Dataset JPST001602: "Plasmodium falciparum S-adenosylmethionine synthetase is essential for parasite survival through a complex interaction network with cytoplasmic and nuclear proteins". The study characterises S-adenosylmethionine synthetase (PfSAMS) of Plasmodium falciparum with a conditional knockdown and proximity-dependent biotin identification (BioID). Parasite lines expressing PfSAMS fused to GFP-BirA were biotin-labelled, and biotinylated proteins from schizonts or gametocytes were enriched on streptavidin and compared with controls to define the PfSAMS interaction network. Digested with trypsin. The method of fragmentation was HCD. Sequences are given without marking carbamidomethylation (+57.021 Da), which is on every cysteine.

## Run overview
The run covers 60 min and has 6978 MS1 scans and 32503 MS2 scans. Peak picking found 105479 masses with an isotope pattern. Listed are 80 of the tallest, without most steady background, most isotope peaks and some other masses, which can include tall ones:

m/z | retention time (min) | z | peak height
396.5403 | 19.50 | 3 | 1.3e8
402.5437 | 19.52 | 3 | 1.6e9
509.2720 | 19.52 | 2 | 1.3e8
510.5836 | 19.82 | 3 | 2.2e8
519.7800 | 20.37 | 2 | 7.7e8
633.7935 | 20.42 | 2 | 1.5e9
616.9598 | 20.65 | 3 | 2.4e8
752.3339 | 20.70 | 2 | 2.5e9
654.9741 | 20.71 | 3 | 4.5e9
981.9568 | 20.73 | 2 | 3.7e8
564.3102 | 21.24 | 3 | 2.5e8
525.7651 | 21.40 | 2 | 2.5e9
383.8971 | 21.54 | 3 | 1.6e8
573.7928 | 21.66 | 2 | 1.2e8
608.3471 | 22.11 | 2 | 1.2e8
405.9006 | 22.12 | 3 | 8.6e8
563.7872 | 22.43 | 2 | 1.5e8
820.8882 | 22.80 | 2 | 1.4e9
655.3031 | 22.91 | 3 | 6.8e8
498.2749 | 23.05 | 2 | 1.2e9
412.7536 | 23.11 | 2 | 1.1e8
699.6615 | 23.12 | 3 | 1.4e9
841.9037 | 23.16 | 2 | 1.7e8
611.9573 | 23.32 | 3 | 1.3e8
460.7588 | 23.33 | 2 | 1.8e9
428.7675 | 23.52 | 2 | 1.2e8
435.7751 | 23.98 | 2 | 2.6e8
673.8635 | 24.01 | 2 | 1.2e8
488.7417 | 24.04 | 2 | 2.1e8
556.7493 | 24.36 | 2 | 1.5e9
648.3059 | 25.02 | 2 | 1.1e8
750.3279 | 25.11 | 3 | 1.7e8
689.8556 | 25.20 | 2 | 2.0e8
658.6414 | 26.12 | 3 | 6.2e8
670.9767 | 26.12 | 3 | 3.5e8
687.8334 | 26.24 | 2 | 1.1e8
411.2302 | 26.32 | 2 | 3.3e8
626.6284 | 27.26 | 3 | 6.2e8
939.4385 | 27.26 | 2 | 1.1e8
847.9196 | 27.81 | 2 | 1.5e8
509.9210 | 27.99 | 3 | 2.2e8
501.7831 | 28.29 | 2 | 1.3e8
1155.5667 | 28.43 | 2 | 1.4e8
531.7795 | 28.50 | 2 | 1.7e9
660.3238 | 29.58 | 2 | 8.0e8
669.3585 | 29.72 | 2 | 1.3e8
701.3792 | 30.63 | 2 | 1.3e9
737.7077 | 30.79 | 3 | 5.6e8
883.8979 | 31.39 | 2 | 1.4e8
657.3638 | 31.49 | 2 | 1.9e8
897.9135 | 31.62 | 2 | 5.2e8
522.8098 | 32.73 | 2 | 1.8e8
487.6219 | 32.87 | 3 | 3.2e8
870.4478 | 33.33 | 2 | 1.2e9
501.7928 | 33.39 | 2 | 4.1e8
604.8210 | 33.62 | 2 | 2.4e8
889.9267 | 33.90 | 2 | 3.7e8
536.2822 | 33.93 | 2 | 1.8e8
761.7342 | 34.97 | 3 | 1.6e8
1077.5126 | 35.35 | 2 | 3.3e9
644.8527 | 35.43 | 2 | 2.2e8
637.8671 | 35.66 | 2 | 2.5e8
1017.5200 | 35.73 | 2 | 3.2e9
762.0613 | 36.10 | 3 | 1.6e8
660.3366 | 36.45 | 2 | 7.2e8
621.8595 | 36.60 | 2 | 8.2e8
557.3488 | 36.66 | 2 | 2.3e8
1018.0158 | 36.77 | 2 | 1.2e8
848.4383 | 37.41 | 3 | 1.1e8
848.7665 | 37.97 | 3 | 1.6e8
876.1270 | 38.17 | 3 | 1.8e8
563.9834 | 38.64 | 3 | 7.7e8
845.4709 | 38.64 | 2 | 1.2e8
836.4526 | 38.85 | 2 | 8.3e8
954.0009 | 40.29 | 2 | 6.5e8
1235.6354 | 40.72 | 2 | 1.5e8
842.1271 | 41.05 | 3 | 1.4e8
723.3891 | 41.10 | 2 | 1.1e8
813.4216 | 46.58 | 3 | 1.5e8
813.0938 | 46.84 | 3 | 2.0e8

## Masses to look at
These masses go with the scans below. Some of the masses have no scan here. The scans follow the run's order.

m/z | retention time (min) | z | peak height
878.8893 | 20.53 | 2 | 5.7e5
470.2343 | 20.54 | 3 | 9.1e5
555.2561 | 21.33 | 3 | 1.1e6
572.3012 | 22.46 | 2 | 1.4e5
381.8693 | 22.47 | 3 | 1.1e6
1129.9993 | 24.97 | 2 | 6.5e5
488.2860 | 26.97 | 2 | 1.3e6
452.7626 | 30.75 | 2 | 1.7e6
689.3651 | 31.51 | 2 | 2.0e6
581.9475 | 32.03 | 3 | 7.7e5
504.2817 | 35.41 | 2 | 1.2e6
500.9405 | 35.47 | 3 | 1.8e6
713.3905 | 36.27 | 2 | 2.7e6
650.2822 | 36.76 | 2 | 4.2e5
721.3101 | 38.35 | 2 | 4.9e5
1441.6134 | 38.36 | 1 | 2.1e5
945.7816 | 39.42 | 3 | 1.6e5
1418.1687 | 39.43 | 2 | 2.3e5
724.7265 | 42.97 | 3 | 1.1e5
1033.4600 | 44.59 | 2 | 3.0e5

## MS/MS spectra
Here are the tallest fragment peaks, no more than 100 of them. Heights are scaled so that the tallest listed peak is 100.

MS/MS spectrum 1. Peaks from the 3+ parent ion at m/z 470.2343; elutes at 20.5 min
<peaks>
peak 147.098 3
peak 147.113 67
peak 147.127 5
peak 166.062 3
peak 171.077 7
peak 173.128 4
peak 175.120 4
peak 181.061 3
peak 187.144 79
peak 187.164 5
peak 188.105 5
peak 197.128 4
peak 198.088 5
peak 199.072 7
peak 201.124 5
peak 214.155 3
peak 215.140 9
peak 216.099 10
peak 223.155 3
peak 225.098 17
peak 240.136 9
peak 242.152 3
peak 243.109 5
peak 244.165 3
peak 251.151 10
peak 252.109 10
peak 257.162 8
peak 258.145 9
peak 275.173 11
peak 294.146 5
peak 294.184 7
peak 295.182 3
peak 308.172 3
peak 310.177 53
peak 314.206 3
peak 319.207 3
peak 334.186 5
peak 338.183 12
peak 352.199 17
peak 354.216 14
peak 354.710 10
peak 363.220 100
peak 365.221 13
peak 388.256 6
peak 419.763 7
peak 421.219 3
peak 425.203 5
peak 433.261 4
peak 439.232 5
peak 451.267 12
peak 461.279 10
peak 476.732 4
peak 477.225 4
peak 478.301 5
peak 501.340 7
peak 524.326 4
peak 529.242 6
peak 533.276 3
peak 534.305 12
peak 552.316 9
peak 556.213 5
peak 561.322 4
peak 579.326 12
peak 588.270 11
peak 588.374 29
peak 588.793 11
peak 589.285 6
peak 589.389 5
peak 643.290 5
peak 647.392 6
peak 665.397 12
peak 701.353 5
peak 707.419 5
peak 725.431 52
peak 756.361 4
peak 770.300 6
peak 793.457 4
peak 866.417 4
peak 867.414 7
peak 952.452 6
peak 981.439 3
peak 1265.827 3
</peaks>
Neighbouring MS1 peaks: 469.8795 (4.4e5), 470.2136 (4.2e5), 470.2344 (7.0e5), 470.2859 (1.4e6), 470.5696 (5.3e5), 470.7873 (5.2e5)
Peak labels: 147.113 = y1 +K | 310.177 = y2 +Y | 425.203 = y3 +D | 588.270 = y4 +Y | 701.353 = y5 +I | 952.452 = y7 +NH | 476.732 = y7^2+ | 533.276 = y8^2+ +I | 216.099 = b2 +TN | 588.793 = y9-NH3^2+ | 198.088 = b2-H2O | 199.072 = b2-NH3 | 439.232 = b4-H2O | 188.105 = a2 | 529.242 = int. HIYD
Interpretation: TNQINHIYDYK (prob. 0.99)
Likely co-fragmented peptide: TLHSLLQK (2+), giving 215.140 = b2 | 275.173 = y2 | 352.199 = b3 | 388.256 = y3 | 501.340 = y4 | 552.316 = b5 | 588.374 = y5 | 665.397 = b6 | 725.431 = y6 | 793.457 = b7

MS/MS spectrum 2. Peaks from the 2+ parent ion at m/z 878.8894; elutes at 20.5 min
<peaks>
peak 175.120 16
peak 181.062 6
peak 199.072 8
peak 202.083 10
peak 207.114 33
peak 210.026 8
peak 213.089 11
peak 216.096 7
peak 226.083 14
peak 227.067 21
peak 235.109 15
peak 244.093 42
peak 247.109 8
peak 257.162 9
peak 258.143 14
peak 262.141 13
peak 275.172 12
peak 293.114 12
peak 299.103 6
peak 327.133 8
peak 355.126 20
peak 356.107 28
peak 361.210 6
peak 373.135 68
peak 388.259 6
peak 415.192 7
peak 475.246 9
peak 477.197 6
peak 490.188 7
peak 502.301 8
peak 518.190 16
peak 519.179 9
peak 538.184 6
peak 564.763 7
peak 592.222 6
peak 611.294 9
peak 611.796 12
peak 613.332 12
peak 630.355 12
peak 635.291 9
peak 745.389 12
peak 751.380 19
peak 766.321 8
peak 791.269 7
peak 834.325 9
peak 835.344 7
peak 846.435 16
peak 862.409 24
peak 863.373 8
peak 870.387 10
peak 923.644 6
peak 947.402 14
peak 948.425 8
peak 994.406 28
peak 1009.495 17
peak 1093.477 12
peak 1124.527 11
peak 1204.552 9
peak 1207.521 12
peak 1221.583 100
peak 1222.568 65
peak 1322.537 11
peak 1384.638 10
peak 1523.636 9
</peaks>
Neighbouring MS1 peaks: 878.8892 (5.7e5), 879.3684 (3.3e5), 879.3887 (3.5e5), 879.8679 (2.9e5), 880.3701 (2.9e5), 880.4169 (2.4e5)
Peak labels: 275.172 = y2 +QK | 388.259 = y3 +I | 502.301 = y4 +N | 630.355 = y5 +Q | 745.389 = y6 +D | 846.435 = y7 +T | 1009.495 = y8 +Y | 1124.527 = y9 +D | 1221.583 = y10 +P | 611.294 = y10^2+ | 1384.638 = y11 +Y | 244.093 = b2 +QD | 373.135 = b3 +E | 257.162 = y2-H2O | 258.143 = y2-NH3 | 613.332 = y5-NH3 | 1204.552 = y10-NH3 | 226.083 = b2-H2O | 227.067 = b2-NH3 | 355.126 = b3-H2O | 356.107 = b3-NH3 | 518.190 = b4-H2O | 519.179 = b4-NH3 | 216.096 = a2 | 870.387 = p-NH3^2+ | 213.089 = int. PD | 293.114 = int. EY | 477.197 = int. PDYT | 611.796 = y10^2+ isotope
Interpretation: QDEYPDYTDQNIQK (prob. 0.99)

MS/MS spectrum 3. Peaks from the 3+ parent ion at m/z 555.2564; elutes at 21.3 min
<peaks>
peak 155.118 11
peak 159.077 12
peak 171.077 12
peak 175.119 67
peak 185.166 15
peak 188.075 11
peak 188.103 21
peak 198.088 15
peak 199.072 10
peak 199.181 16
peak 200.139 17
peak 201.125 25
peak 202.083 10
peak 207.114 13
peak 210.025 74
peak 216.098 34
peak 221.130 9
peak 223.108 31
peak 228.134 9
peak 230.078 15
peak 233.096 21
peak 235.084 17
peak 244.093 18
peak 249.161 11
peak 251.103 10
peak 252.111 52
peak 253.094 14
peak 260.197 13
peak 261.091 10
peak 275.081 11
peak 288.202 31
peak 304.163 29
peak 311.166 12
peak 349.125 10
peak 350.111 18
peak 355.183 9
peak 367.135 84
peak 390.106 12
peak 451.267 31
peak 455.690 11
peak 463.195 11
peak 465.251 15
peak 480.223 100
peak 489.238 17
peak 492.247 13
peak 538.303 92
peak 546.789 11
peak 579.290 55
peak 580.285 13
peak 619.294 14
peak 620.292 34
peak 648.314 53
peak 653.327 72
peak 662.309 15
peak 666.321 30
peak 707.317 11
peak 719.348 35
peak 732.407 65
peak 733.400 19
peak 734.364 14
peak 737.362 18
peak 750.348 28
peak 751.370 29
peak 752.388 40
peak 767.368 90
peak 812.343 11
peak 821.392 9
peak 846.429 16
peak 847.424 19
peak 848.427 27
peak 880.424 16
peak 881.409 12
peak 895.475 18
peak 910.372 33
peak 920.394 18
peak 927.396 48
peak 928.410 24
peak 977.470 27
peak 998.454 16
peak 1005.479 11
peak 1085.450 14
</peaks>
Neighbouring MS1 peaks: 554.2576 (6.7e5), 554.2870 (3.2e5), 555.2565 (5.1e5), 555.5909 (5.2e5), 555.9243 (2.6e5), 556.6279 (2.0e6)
Peak labels: 175.119 = y1 +R | 288.202 = y2 +I | 451.267 = y3 +Y | 538.303 = y4 +S | 653.327 = y5 +D | 767.368 = y6 +N | 927.396 = y7 +C | 998.454 = y8 +A | 1085.450 = y9 +S | 252.111 = b2 +NH | 367.135 = b3 +D | 480.223 = b4 +I | 579.290 = b5 +V | 666.321 = b6 +S | 737.362 = b7 +A | 750.348 = y6-NH3 | 910.372 = y7-NH3 | 455.690 = y7-NH3^2+ | 235.084 = b2-NH3 | 349.125 = b3-H2O | 350.111 = b3-NH3 | 463.195 = b4-NH3 | 648.314 = b6-H2O | 719.348 = b7-H2O | 159.077 = int. SA | 202.083 = int. ND-CO | 223.108 = int. SY-CO | 230.078 = int. ND | 251.103 = int. SY | 253.094 = int. HD | 275.081 = int. CN | 390.106 = int. CND
Interpretation: NHDIVSACNDSYIR (prob. 0.99)

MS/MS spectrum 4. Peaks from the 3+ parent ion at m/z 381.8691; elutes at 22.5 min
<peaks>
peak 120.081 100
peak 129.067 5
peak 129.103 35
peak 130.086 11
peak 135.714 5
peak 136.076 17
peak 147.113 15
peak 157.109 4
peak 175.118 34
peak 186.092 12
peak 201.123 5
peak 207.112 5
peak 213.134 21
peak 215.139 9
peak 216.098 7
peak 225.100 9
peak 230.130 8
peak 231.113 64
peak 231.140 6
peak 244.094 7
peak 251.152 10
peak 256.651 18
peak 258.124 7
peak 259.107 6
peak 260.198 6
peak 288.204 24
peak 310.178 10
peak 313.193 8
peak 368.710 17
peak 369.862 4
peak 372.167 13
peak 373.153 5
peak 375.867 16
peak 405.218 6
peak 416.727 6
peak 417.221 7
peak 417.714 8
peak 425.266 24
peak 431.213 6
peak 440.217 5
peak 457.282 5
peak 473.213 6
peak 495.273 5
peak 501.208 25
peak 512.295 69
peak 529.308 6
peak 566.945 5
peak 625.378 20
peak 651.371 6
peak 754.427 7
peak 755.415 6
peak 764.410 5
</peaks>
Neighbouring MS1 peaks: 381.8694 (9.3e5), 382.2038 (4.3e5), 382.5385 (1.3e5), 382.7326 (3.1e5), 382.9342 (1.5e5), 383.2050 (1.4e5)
Peak labels: 175.118 = y1 +R | 288.204 = y2 +L | 425.266 = y3 +H | 213.134 = y3^2+ | 512.295 = y4 +S | 256.651 = y4^2+ | 625.378 = y5 +L | 313.193 = y5^2+ | 754.427 = y6 +E | 157.109 = y1-H2O | 495.273 = y4-NH3 | 368.710 = y6-H2O^2+ | 258.124 = b2-H2O | 259.107 = b2-NH3 | 372.167 = b3-H2O | 373.153 = b3-NH3 | 501.208 = b4-H2O | 375.867 = p-H2O^3+ | 201.123 = int. LS | 216.098 = int. NE-CO | 225.100 = int. SH | 244.094 = int. NE | 251.152 = int. HL | 120.081 = imm. F
Interpretation: QFNELSHLR (prob. 0.99)

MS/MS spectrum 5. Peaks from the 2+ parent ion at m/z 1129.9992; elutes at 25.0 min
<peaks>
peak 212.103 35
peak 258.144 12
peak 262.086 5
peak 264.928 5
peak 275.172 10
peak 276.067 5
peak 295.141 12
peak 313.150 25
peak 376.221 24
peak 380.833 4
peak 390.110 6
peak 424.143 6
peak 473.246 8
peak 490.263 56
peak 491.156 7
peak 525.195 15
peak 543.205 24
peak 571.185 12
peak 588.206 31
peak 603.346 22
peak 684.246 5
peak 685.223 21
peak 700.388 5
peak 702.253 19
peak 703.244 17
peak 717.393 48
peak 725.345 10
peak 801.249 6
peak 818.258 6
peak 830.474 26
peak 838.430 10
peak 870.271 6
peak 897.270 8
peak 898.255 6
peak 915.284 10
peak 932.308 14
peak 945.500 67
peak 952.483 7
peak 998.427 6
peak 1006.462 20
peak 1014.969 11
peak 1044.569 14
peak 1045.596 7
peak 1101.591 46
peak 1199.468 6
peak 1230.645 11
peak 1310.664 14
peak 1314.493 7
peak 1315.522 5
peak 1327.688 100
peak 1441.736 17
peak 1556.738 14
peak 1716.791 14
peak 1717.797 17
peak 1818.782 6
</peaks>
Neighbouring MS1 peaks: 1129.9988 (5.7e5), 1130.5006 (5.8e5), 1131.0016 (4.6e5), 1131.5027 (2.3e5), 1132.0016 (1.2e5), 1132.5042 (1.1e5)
Peak labels: 275.172 = y2 +QK | 376.221 = y3 +T | 490.263 = y4 +N | 603.346 = y5 +I | 717.393 = y6 +N | 830.474 = y7 +I | 945.500 = y8 +D | 1044.569 = y9 +V | 1101.591 = y10 +G | 1230.645 = y11 +E | 1327.688 = y12 +P | 1441.736 = y13 +N | 1716.791 = y15 +CD | 1014.969 = y18^2+ +PNT | 543.205 = b5 | 818.258 = b7 +CD | 932.308 = b8 +N | 1314.493 = b12 | 258.144 = y2-NH3 | 1310.664 = y12-NH3 | 1006.462 = y18-NH3^2+ | 424.143 = b4-H2O | 525.195 = b5-H2O | 685.223 = b6-H2O | 915.284 = b8-NH3 | 212.103 = int. PN | 262.086 = int. TC | 276.067 = int. CD | 295.141 = int. PNT-H2O | 313.150 = int. PNT | 390.110 = int. CDN | 491.156 = int. NTCD | 588.206 = int. PNTCD | 702.253 = int. PNTCDN | 1717.797 = y15 isotope
Interpretation: DDPNTCDNPEGVDININTQK (prob. 0.99)

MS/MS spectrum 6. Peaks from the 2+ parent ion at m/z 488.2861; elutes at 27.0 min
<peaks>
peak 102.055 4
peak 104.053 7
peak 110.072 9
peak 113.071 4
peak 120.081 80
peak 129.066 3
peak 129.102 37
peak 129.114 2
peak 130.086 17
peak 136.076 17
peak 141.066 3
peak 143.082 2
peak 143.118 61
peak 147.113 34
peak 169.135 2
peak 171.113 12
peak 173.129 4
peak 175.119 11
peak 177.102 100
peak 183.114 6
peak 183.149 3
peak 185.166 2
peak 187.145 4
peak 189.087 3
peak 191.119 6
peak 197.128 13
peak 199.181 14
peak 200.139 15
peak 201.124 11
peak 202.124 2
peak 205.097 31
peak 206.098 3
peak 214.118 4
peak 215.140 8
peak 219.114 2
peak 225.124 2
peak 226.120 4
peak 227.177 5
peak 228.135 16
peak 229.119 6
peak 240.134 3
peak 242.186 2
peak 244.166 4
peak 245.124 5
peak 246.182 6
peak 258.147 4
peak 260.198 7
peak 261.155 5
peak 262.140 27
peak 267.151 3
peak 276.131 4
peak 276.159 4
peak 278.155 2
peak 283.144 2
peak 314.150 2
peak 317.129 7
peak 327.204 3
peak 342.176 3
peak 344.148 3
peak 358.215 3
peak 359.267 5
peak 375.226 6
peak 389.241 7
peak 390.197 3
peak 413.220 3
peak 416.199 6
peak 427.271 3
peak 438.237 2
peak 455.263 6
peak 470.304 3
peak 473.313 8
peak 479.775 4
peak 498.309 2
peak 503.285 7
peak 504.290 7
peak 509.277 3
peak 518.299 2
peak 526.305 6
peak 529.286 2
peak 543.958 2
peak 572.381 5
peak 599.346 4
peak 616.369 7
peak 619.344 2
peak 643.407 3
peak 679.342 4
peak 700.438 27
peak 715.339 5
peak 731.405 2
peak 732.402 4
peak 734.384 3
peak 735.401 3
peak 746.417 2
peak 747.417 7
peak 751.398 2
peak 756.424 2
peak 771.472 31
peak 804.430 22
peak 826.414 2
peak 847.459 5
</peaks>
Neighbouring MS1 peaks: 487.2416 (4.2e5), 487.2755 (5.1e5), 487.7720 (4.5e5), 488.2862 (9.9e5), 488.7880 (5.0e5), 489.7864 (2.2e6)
Peak labels: 147.113 = y1 +K | 246.182 = y2 +V | 359.267 = y3 +I | 473.313 = y4 +N | 572.381 = y5 +V | 643.407 = y6 +A | 700.438 = y7 +G | 771.472 = y8 +A | 205.097 = b2 +GF | 276.131 = b3 +A | 129.102 = y1-H2O | 130.086 = y1-NH3 | 177.102 = a2 | 479.775 = p-NH3^2+ | 228.135 = int. GAV | 327.204 = int. VNI | 342.176 = int. GAVN | 120.081 = imm. F
Interpretation: GFAGAVNIVK (prob. 0.99)

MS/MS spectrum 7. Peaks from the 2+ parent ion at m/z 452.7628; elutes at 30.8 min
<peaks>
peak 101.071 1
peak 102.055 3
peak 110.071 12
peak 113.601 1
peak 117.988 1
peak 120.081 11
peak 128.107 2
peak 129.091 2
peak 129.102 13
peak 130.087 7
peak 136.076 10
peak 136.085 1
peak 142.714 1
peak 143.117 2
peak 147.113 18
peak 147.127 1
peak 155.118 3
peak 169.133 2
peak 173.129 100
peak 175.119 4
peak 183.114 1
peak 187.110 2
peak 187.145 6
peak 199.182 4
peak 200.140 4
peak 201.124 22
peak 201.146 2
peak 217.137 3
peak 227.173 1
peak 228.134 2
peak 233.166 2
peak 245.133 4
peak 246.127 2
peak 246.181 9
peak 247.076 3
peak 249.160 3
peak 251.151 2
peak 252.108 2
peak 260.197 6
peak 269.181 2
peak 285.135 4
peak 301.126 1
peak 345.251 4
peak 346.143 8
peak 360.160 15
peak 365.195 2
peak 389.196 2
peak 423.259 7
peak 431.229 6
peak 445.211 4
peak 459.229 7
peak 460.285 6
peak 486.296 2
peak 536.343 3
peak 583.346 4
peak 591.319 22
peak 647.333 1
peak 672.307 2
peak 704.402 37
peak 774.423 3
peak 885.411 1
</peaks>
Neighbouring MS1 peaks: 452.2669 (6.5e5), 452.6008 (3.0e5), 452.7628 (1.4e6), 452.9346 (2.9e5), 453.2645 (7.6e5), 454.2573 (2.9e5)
Peak labels: 147.113 = y1 +K | 246.181 = y2 +V | 345.251 = y3 +V | 591.319 = y5 +MD | 704.402 = y6 +I | 201.124 = b2 +SL | 129.102 = y1-H2O | 130.087 = y1-NH3 | 183.114 = b2-H2O | 173.129 = a2 | 217.137 = int. IM-CO | 245.133 = int. IM | 247.076 = int. MD | 346.143 = int. MDV | 360.160 = int. IMD | 445.211 = int. MDVV | 459.229 = int. IMDV
Interpretation: SLIMDVVK (prob. 0.99)

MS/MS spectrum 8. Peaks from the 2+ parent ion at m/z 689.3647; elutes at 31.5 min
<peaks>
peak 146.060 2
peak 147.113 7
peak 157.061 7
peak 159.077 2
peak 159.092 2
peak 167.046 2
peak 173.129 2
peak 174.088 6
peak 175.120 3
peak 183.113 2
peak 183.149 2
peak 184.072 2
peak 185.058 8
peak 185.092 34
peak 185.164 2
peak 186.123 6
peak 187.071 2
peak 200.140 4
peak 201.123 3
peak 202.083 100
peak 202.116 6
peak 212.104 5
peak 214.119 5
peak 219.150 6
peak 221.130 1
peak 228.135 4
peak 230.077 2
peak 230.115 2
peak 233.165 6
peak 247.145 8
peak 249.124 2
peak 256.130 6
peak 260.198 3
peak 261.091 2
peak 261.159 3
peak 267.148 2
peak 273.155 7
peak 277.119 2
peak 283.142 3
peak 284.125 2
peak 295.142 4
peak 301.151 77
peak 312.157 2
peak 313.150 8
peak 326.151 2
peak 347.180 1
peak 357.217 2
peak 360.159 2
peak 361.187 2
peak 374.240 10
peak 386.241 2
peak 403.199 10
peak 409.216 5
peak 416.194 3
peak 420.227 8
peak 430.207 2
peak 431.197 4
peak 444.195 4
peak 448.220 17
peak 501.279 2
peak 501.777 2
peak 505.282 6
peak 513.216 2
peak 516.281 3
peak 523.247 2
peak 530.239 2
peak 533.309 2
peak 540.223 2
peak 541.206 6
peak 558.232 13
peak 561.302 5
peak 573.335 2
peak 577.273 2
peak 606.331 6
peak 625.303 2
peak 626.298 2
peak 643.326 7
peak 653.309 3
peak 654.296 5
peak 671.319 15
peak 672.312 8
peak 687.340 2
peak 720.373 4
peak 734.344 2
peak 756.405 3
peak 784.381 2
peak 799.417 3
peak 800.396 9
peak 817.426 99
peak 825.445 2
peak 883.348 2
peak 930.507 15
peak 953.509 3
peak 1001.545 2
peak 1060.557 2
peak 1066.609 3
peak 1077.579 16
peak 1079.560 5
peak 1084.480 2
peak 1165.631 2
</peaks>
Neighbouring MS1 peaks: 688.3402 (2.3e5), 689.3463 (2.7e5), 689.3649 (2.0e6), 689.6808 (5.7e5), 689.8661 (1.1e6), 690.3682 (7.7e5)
Peak labels: 147.113 = y1 +K | 260.198 = y2 +I | 374.240 = y3 +N | 505.282 = y4 +M | 606.331 = y5 +T | 720.373 = y6 +N | 817.426 = y7 +P | 409.216 = y7^2+ | 930.507 = y8 +I | 1077.579 = y9 +F | 202.083 = b2 +SN | 301.151 = b3 +V | 448.220 = b4 +F | 561.302 = b5 +I | 357.217 = y3-NH3 | 799.417 = y7-H2O | 800.396 = y7-NH3 | 1060.557 = y9-NH3 | 184.072 = b2-H2O | 185.058 = b2-NH3 | 283.142 = b3-H2O | 284.125 = b3-NH3 | 430.207 = b4-H2O | 431.197 = b4-NH3 | 174.088 = a2 | 273.155 = a3 | 420.227 = a4 | 533.309 = a5 | 186.123 = int. NV-CO | 200.140 = int. NI-CO | 212.104 = int. PN | 214.119 = int. NV | 219.150 = int. VF-CO | 228.135 = int. NI | 233.165 = int. FI-CO | 247.145 = int. VF | 261.159 = int. FI | 295.142 = int. PNT-H2O | 313.150 = int. PNT | 361.187 = int. NVF | 444.195 = int. PNTM | 558.232 = int. PNTMN | 671.319 = int. PNTMNI
Interpretation: SNVFIPNTMNIK (prob. 0.99)

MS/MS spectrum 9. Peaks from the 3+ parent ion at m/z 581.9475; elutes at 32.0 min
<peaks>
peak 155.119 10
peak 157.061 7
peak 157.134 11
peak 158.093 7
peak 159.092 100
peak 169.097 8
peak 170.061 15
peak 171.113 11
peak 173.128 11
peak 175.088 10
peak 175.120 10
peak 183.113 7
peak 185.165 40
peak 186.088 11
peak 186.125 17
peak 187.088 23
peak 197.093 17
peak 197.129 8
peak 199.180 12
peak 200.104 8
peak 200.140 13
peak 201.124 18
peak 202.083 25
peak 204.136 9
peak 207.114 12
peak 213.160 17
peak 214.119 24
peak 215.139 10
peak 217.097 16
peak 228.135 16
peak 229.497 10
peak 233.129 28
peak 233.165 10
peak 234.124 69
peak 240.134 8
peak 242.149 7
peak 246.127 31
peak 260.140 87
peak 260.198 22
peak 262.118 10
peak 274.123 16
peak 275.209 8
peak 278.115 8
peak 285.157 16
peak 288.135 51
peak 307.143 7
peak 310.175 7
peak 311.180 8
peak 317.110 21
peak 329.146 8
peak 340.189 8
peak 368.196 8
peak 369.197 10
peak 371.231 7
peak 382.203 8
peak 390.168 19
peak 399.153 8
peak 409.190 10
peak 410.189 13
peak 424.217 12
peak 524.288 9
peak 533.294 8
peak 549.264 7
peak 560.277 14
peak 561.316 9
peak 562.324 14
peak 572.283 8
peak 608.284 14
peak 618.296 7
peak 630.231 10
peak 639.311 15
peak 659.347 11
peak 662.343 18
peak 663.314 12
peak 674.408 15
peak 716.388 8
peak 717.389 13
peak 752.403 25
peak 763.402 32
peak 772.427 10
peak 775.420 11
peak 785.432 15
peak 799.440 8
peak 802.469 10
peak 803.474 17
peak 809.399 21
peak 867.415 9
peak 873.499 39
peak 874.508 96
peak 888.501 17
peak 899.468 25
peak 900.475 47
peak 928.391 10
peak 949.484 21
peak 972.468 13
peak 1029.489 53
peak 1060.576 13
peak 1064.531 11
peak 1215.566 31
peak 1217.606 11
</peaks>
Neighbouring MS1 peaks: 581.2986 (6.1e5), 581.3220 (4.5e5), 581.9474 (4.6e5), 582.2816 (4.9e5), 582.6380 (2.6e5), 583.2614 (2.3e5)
Peak labels: 275.209 = y2 +KK | 533.294 = y4 +EE | 662.343 = y5 +E | 809.399 = y6 +F | 972.468 = y7 +Y | 1029.489 = y8 +G | 1215.566 = y9 +W | 608.284 = y9^2+ | 214.119 = b2 +VN | 197.093 = b2-NH3 | 399.153 = b4-NH3 | 186.125 = a2 | 159.092 = imm. W
Interpretation: VNSDIWGYFEEEKK (prob. 0.99)

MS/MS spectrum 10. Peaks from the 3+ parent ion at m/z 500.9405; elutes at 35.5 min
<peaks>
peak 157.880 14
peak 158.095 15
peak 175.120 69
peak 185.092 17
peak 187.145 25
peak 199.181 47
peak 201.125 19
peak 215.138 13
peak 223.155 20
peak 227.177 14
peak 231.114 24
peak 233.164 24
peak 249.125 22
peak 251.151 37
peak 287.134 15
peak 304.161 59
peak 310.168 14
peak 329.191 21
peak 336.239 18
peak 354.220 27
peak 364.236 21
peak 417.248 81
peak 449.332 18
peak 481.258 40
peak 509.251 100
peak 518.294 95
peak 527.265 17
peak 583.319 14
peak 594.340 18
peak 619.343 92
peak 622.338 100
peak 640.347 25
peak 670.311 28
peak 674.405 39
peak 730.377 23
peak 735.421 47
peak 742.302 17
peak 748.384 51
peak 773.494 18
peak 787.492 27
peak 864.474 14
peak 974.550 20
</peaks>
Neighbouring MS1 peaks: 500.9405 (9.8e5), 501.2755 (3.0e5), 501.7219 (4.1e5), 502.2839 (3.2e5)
Peak labels: 175.120 = y1 +R | 304.161 = y2 +E | 417.248 = y3 +I | 518.294 = y4 +T | 619.343 = y5 +T | 748.384 = y6 +E | 974.550 = y8 +LI | 527.265 = b4 | 640.347 = b5 +L | 158.095 = y1-NH3 | 287.134 = y2-NH3 | 730.377 = y6-H2O | 509.251 = b4-H2O | 622.338 = b5-H2O | 735.421 = b6-H2O | 249.125 = a2 | 187.145 = int. TI-CO | 199.181 = int. LI-CO | 215.138 = int. TI | 223.155 = int. LH-CO | 227.177 = int. LI | 251.151 = int. LH | 364.236 = int. LHL
Interpretation: EFLHLIETTIER (prob. 0.99)

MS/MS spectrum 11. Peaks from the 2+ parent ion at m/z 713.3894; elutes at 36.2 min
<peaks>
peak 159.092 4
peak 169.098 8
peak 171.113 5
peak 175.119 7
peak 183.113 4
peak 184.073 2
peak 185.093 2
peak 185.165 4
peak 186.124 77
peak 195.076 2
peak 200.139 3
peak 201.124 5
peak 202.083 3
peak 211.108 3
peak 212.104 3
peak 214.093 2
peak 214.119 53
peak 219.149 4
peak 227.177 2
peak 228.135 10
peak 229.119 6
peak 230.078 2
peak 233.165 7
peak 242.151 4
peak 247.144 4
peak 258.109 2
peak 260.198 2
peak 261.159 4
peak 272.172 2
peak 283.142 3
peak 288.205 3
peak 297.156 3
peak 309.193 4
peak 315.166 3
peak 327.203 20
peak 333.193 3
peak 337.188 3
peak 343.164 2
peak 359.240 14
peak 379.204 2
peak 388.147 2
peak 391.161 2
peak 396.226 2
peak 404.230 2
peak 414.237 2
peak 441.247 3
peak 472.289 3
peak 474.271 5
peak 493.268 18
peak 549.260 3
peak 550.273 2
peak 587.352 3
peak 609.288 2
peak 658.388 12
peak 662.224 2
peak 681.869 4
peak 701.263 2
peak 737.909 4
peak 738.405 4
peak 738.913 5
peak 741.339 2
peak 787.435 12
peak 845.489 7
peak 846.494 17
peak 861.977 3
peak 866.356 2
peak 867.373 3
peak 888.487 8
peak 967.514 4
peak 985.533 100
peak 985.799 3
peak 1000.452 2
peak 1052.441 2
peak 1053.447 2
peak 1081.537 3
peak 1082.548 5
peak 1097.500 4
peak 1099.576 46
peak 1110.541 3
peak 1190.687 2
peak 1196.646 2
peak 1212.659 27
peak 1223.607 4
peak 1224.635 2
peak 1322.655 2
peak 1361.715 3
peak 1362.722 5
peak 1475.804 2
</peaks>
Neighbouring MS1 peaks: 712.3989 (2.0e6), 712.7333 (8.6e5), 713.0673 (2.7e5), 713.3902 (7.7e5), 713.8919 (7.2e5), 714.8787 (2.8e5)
Peak labels: 175.119 = y1 +R | 288.205 = y2 +L | 359.240 = y3 +A | 474.271 = y4 +D | 587.352 = y5 +L | 658.388 = y6 +A | 787.435 = y7 +E | 888.487 = y8 +T | 985.533 = y9 +P | 493.268 = y9^2+ | 1099.576 = y10 +N | 1212.659 = y11 +L | 214.119 = b2 +NV | 327.203 = b3 +L | 441.247 = b4 +N | 967.514 = y9-H2O | 1082.548 = y10-NH3 | 309.193 = b3-H2O | 186.124 = a2 | 200.139 = int. LN-CO | 201.124 = int. LD-CO | 212.104 = int. NP | 228.135 = int. LN | 229.119 = int. LD
Interpretation: NVLNPTEALDALR (prob. 0.99)

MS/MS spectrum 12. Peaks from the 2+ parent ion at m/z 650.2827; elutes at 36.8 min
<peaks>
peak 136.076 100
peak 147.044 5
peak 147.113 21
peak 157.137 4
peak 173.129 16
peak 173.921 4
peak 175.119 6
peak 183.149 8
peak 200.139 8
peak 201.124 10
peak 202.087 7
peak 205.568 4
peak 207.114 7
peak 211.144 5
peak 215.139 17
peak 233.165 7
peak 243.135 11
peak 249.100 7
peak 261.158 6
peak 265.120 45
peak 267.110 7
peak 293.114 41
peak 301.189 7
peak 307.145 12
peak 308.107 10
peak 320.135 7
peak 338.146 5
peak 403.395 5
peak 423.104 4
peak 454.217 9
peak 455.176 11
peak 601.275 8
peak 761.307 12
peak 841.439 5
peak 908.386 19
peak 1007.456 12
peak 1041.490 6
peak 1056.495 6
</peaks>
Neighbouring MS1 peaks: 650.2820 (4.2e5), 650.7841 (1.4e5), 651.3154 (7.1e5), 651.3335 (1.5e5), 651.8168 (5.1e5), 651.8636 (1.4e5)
Peak labels: 147.113 = y1 +K | 307.145 = y2 +C | 454.217 = y3 +F | 601.275 = y4 +F | 761.307 = y5 +C | 908.386 = y6 +F | 1007.456 = y7 +V | 293.114 = b2 +YE | 265.120 = a2 | 308.107 = int. FC | 455.176 = int. FCF | 136.076 = imm. Y
Interpretation: YEVFCFFCK (prob. 0.99)

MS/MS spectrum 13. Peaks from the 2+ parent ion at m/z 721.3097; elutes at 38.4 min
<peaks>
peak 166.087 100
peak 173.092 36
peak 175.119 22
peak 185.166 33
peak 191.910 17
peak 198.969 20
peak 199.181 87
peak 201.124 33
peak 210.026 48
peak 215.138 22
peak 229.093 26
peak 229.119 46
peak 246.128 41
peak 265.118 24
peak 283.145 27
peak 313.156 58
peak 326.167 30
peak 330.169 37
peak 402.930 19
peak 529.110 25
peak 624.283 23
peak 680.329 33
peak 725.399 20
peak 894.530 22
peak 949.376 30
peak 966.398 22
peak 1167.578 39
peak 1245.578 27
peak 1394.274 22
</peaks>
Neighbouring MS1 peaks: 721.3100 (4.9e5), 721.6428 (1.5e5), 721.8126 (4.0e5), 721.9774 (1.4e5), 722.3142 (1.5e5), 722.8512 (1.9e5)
Peak labels: 166.087 = y1 +F | 313.156 = y2 +F | 229.119 = b2 +ID | 330.169 = b3 +T | 966.398 = b8 | 201.124 = a2
Interpretation: IDTYMNNNYFF (prob. 0.99)

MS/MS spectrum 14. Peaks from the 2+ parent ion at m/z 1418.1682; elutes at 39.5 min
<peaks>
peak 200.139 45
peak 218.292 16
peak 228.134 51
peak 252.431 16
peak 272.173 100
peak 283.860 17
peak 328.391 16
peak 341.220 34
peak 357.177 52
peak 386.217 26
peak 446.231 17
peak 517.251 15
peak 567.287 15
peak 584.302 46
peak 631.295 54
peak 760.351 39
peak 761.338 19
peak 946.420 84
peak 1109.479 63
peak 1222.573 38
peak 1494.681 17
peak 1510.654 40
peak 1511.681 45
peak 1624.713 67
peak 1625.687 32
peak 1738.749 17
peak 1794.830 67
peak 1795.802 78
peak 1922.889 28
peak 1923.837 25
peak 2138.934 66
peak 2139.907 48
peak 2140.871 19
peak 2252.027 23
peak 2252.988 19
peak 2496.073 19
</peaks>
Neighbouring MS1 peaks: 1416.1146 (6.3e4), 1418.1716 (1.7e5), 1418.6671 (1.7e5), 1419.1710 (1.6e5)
Peak labels: 272.173 = y2 +PR | 386.217 = y3 +N | 517.251 = y4 +M | 631.295 = y5 +N | 760.351 = y6 +E | 946.420 = y7 +W | 1109.479 = y8 +Y | 1222.573 = y9 +L | 1510.654 = y11 +CQ | 1624.713 = y12 +N | 1794.830 = y14 +GL | 1922.889 = y15 +Q | 2138.934 = y17 +SE | 2252.027 = y18 +L | 228.134 = b2 +NI | 341.220 = b3 +I | 584.302 = b5 +NE | 567.287 = b5-NH3 | 200.139 = a2 | 357.177 = int. INE
Interpretation: NIINELSEQGLNCQLYWENMNPR (prob. 0.99)

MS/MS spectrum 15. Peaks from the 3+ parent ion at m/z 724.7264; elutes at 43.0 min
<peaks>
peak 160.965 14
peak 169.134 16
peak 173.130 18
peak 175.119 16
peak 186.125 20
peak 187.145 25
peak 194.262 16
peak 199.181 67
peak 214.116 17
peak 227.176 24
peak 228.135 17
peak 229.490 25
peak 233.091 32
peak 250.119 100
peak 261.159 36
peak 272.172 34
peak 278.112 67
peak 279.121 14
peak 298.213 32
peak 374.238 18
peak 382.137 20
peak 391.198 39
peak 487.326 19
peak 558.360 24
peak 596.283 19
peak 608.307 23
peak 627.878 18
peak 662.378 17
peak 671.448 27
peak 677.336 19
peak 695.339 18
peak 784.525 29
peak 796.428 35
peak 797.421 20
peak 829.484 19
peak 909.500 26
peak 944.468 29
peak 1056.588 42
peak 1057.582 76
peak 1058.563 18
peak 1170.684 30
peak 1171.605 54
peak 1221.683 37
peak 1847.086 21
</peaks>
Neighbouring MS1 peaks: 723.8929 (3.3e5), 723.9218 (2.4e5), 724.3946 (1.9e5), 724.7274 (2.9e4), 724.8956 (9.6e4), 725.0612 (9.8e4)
Peak labels: 261.159 = y2 +NK | 374.238 = y3 +L | 487.326 = y4 +L | 558.360 = y5 +A | 671.448 = y6 +L | 784.525 = y7 +L | 382.137 = b3 +DEH | 608.307 = b5 +IL | 695.339 = b6 +S
Interpretation: DEHILSISENSYLLALLNK (prob. 0.99)

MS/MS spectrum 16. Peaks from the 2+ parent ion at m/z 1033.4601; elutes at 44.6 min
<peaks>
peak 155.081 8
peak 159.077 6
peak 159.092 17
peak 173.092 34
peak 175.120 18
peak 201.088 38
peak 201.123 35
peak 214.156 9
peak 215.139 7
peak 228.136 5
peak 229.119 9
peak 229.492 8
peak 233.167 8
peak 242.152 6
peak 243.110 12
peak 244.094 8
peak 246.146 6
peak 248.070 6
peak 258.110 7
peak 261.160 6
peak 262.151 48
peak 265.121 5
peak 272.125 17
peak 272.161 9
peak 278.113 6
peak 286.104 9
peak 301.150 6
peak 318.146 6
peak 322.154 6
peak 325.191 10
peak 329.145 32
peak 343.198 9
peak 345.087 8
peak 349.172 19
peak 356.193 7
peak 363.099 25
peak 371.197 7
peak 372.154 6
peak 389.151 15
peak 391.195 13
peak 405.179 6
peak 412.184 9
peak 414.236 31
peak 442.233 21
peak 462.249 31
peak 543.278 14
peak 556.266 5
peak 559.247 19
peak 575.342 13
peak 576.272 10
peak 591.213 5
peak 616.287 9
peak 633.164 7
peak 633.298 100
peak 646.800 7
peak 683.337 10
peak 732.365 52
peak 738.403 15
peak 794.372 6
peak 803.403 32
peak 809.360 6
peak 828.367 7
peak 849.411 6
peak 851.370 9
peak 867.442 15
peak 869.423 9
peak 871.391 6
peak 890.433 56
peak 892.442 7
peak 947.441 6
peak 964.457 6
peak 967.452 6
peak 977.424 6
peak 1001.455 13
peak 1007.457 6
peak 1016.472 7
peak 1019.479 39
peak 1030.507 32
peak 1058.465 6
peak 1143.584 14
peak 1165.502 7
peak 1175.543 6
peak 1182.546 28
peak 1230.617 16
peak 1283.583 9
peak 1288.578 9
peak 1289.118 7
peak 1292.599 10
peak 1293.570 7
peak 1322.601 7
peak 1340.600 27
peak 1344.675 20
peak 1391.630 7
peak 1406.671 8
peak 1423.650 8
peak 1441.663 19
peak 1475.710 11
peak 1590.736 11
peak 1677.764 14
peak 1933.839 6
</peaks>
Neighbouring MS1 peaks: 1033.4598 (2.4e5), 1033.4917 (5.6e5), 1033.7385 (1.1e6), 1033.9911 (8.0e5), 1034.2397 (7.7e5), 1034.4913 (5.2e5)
Peak labels: 349.172 = y3 +SDK | 462.249 = y4 +L | 575.342 = y5 +I | 738.403 = y6 +Y | 867.442 = y7 +E | 1030.507 = y8 +Y | 1143.584 = y9 +I | 1230.617 = y10 +S | 1344.675 = y11 +N | 1475.710 = y12 +M | 1590.736 = y13 +D | 1677.764 = y14 +S | 229.119 = b2 +DI | 389.151 = b3 +C | 591.213 = b5 +SD | 1933.839 = y16-NH3 | 201.123 = a2
Interpretation: DICSDMNSIYEYILSDK (prob. 0.99)

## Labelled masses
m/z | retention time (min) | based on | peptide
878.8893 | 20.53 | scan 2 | QDEYPDYTDQNIQK
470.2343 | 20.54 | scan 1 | TNQINHIYDYK
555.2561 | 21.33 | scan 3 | NHDIVSACNDSYIR
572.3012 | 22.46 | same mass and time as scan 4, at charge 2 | QFNELSHLR
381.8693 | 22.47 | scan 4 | QFNELSHLR
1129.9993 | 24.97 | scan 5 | DDPNTCDNPEGVDININTQK
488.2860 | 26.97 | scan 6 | GFAGAVNIVK
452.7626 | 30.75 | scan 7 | SLIMDVVK
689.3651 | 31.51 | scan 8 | SNVFIPNTMNIK
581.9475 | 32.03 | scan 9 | VNSDIWGYFEEEKK
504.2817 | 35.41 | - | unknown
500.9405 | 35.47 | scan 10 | EFLHLIETTIER
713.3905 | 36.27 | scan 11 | NVLNPTEALDALR
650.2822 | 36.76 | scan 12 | YEVFCFFCK
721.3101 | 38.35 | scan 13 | IDTYMNNNYFF
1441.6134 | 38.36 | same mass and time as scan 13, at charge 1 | IDTYMNNNYFF
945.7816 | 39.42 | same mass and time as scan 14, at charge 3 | NIINELSEQGLNCQLYWENMNPR
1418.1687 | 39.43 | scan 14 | NIINELSEQGLNCQLYWENMNPR
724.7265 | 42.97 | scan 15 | DEHILSISENSYLLALLNK
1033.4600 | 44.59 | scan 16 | DICSDMNSIYEYILSDK